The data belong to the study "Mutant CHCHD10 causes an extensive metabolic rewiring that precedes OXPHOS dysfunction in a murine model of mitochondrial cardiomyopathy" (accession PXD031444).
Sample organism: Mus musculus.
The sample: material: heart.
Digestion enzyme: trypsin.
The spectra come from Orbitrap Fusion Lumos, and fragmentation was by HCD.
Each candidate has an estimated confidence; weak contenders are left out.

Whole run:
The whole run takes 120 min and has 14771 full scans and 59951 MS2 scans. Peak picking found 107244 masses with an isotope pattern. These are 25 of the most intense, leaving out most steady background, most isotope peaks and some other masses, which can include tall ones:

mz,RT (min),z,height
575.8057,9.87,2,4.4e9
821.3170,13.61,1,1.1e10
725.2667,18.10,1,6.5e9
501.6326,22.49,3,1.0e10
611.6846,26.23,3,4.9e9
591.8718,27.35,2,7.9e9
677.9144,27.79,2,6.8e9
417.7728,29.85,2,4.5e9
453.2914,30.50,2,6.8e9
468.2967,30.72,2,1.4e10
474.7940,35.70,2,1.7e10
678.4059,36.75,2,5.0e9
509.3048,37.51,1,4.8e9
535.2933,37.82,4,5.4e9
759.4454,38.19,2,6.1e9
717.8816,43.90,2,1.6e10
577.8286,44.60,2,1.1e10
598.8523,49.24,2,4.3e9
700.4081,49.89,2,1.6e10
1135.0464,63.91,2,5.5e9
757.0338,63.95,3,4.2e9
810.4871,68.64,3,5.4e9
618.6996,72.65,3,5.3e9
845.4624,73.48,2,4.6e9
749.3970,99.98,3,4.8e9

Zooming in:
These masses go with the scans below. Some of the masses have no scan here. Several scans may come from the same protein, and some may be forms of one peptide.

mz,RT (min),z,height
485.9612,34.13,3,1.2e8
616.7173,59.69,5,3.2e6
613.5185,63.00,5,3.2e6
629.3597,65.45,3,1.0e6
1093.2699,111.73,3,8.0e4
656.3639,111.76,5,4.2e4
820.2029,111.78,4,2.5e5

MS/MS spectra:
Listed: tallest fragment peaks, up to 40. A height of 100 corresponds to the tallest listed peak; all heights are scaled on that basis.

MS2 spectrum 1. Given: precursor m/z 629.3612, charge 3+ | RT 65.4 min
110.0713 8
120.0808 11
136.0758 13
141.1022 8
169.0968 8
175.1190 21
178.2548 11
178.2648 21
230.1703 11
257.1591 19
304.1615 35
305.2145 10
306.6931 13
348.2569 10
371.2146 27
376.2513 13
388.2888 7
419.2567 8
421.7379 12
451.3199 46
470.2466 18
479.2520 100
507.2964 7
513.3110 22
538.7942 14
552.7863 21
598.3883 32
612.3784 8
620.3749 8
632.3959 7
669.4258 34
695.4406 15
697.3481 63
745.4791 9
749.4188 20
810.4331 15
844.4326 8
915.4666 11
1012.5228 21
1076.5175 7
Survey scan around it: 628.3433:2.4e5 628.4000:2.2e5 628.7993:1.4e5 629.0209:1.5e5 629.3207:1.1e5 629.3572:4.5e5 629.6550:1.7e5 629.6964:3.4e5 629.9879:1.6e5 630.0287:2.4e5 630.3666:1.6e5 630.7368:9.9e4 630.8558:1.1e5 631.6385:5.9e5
Explained peaks: imm. H (110.0713), imm. F (120.0808), b2^2+ (257.1591), tag ion (305.2145), b3^2+ (306.6931), a1 (348.2569), b4^2+ (371.2146), b1 (376.2513), b5^2+ (421.7379), y1 (451.3199), b6-H2O^2+ (470.2466), b6^2+ (479.2520), b2 (513.3110), b7^2+ (552.7863), y2 (598.3883), b3 (612.3784), y3 (669.4258)
Proposed peptide: (+304.21)-AHVETDFIAFK(+304.21)
Conf.: 99%
From: Caspase-12 (Casp12, O08736)

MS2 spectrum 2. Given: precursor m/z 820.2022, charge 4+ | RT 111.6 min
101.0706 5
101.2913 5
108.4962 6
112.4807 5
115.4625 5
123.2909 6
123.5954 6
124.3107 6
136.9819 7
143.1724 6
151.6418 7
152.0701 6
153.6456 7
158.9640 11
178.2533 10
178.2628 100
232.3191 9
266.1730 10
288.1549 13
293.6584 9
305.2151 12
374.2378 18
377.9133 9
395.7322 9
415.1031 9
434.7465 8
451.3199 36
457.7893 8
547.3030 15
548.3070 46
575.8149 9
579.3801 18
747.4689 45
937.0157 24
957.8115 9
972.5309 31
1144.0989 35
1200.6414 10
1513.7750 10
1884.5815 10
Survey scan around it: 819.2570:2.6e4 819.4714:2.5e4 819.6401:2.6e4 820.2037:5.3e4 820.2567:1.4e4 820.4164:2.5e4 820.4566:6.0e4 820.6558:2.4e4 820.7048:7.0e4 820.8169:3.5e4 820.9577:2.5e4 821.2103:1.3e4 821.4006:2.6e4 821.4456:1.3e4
Explained peaks: imm. Q (101.0706), tag ion (305.2151), y4^2+ (374.2378), y1 (451.3199), y2 (579.3801), y4 (747.4689), b13^2+ (937.0157), b14^2+ (972.5309), b17^2+ (1144.0989), b18^2+ (1200.6414)
Proposed peptide: (+304.21)-LLIEMEQRLEQGQAIDDLMPAQK(+304.21)
Conf.: 90%
From: Creatine kinase B-type (Ckb, Q04447)

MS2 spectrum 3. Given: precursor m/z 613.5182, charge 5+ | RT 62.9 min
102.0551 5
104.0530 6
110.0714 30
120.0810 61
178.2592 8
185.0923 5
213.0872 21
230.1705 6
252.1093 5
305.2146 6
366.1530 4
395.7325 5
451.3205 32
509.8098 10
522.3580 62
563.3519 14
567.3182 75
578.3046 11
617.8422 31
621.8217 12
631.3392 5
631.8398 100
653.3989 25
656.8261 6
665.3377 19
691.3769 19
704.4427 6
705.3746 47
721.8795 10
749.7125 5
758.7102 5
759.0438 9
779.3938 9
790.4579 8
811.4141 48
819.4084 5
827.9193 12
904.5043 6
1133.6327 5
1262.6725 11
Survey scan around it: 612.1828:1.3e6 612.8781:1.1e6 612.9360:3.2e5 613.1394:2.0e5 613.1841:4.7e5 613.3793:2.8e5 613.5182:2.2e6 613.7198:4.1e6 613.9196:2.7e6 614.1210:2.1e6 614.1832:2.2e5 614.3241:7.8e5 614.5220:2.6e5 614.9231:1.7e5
Explained peaks: imm. E (102.0551), imm. M (104.0530), imm. H (110.0714), imm. F (120.0810), PD-CO internal (185.0923), PD internal (213.0872), HN internal (252.1093), tag ion (305.2146), HNN internal (366.1530), y4^2+ (395.7325), y1 (451.3205), b6^2+ (509.8098), y2 (522.3580), b7^2+ (567.3182), y7^2+ (578.3046), y8^2+ (621.8217), b8^2+ (631.8398), y3 (653.3989), y9-NH3^2+ (656.8261), y9^2+ (665.3377), b3-NH3 (704.4427), b9^2+ (705.3746), y10^2+ (721.8795), b17^3+ (758.7102), b17^3+ 13C (759.0438), y11^2+ (779.3938), y4 (790.4579), b11^2+ (811.4141), y12-NH3^2+ (819.4084), y12^2+ (827.9193), y5 (904.5043), b7 (1133.6327), b8 (1262.6725)
Proposed peptide: (+304.21)-LRFPAEDEFPDLSSHNNHMAK(+304.21)
Conf.: 99%
From: Creatine kinase B-type (Ckb, Q04447)

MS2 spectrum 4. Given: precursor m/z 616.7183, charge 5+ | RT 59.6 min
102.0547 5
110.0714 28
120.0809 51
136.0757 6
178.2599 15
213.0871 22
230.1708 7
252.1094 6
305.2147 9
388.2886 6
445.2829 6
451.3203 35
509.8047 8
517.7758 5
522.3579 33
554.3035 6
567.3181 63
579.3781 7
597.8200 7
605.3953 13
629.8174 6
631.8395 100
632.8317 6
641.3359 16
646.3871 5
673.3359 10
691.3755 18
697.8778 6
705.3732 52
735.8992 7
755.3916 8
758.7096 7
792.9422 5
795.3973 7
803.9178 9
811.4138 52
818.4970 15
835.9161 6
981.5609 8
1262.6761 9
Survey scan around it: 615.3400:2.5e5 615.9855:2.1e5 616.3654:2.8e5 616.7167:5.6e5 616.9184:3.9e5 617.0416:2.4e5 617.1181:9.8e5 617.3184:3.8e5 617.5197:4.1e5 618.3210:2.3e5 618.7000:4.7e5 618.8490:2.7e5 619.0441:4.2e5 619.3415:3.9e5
Against scan 3, the neutral mass is about 16.00 Da heavier. Recurring here: scan 3's b7^2+, b8, b8^2+, b9^2+, b11^2+, b17^3+, y1 and y2. Moved by the same mass, divided by the ion's charge: scan 3's y8^2+ to 629.8174, y9^2+ to 673.3359, y12^2+ to 835.9161.
Explained peaks: imm. E (102.0547), imm. H (110.0714), imm. F (120.0809), PD internal (213.0871), HN internal (252.1094), tag ion (305.2147), b5^2+ (445.2829), y1 (451.3203), b6^2+ (509.8047), y6^2+ (517.7758), y2 (522.3579), b7^2+ (567.3181), y8-CH4SO^2+ (597.8200), y3-CH4SO (605.3953), y8^2+ (629.8174), b8^2+ (631.8395), y9-CH4SO^2+ (641.3359), y9^2+ (673.3359), b9^2+ (705.3732), b17^3+ (758.7096), y12-CH4SO^2+ (803.9178), b11^2+ (811.4138), y12^2+ (835.9161), b8 (1262.6761)
Proposed peptide: (+304.21)-LRFPAEDEFPDLSSHNNHM(+15.99)AK(+304.21)
Conf.: 99%
From: Creatine kinase B-type (Ckb, Q04447)

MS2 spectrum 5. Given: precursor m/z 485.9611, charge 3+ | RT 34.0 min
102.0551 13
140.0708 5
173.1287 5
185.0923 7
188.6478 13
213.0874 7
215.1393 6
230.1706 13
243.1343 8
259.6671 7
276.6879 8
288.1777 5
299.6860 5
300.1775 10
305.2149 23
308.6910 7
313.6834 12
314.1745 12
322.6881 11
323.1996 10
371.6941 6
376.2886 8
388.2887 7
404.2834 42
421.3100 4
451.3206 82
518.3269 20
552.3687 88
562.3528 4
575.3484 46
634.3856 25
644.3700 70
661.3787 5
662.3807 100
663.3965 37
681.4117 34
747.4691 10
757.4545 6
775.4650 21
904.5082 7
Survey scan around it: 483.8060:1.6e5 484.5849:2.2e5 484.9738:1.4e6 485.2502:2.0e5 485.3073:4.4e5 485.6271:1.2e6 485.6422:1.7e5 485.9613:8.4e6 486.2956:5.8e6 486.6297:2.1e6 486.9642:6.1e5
Explained peaks: imm. E (102.0551), LE-CO internal (215.1393), LE internal (243.1343), y2^2+ (276.6879), tag ion (305.2149), a1 (376.2886), b1 (404.2834), y1 (451.3206), b2 (518.3269), y2 (552.3687), b3 (575.3484), a4 (634.3856), b4-H2O (644.3700), b4 (662.3807), y3-H2O (663.3965), y3 (681.4117), a5 (747.4691), b5-H2O (757.4545), b5 (775.4650), b6 (904.5082)
Proposed peptide: (+304.21)-VNGSLETK(+304.21)
Conf.: 99%
From: Non-selective voltage-gated ion channel VDAC1 (Vdac1, Q60932)

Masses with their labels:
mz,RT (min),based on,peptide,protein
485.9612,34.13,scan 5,(+304.21)-VNGSLETK(+304.21),Vdac1
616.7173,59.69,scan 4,(+304.21)-LRFPAEDEFPDLSSHNNHM(+15.99)AK(+304.21),Ckb
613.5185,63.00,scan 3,(+304.21)-LRFPAEDEFPDLSSHNNHMAK(+304.21),Ckb
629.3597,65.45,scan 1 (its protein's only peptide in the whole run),(+304.21)-AHVETDFIAFK(+304.21),Casp12 (rests on one peptide)
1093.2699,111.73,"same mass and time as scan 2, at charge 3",(+304.21)-LLIEMEQRLEQGQAIDDLMPAQK(+304.21),Ckb
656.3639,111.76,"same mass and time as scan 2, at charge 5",(+304.21)-LLIEMEQRLEQGQAIDDLMPAQK(+304.21),Ckb
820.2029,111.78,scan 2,(+304.21)-LLIEMEQRLEQGQAIDDLMPAQK(+304.21),Ckb

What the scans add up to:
- Scans 2, 3 and 4: 2 peptides of Creatine kinase B-type (Ckb, Q04447). These scans cover residues 12-32 and 359-381 of its 381 residues.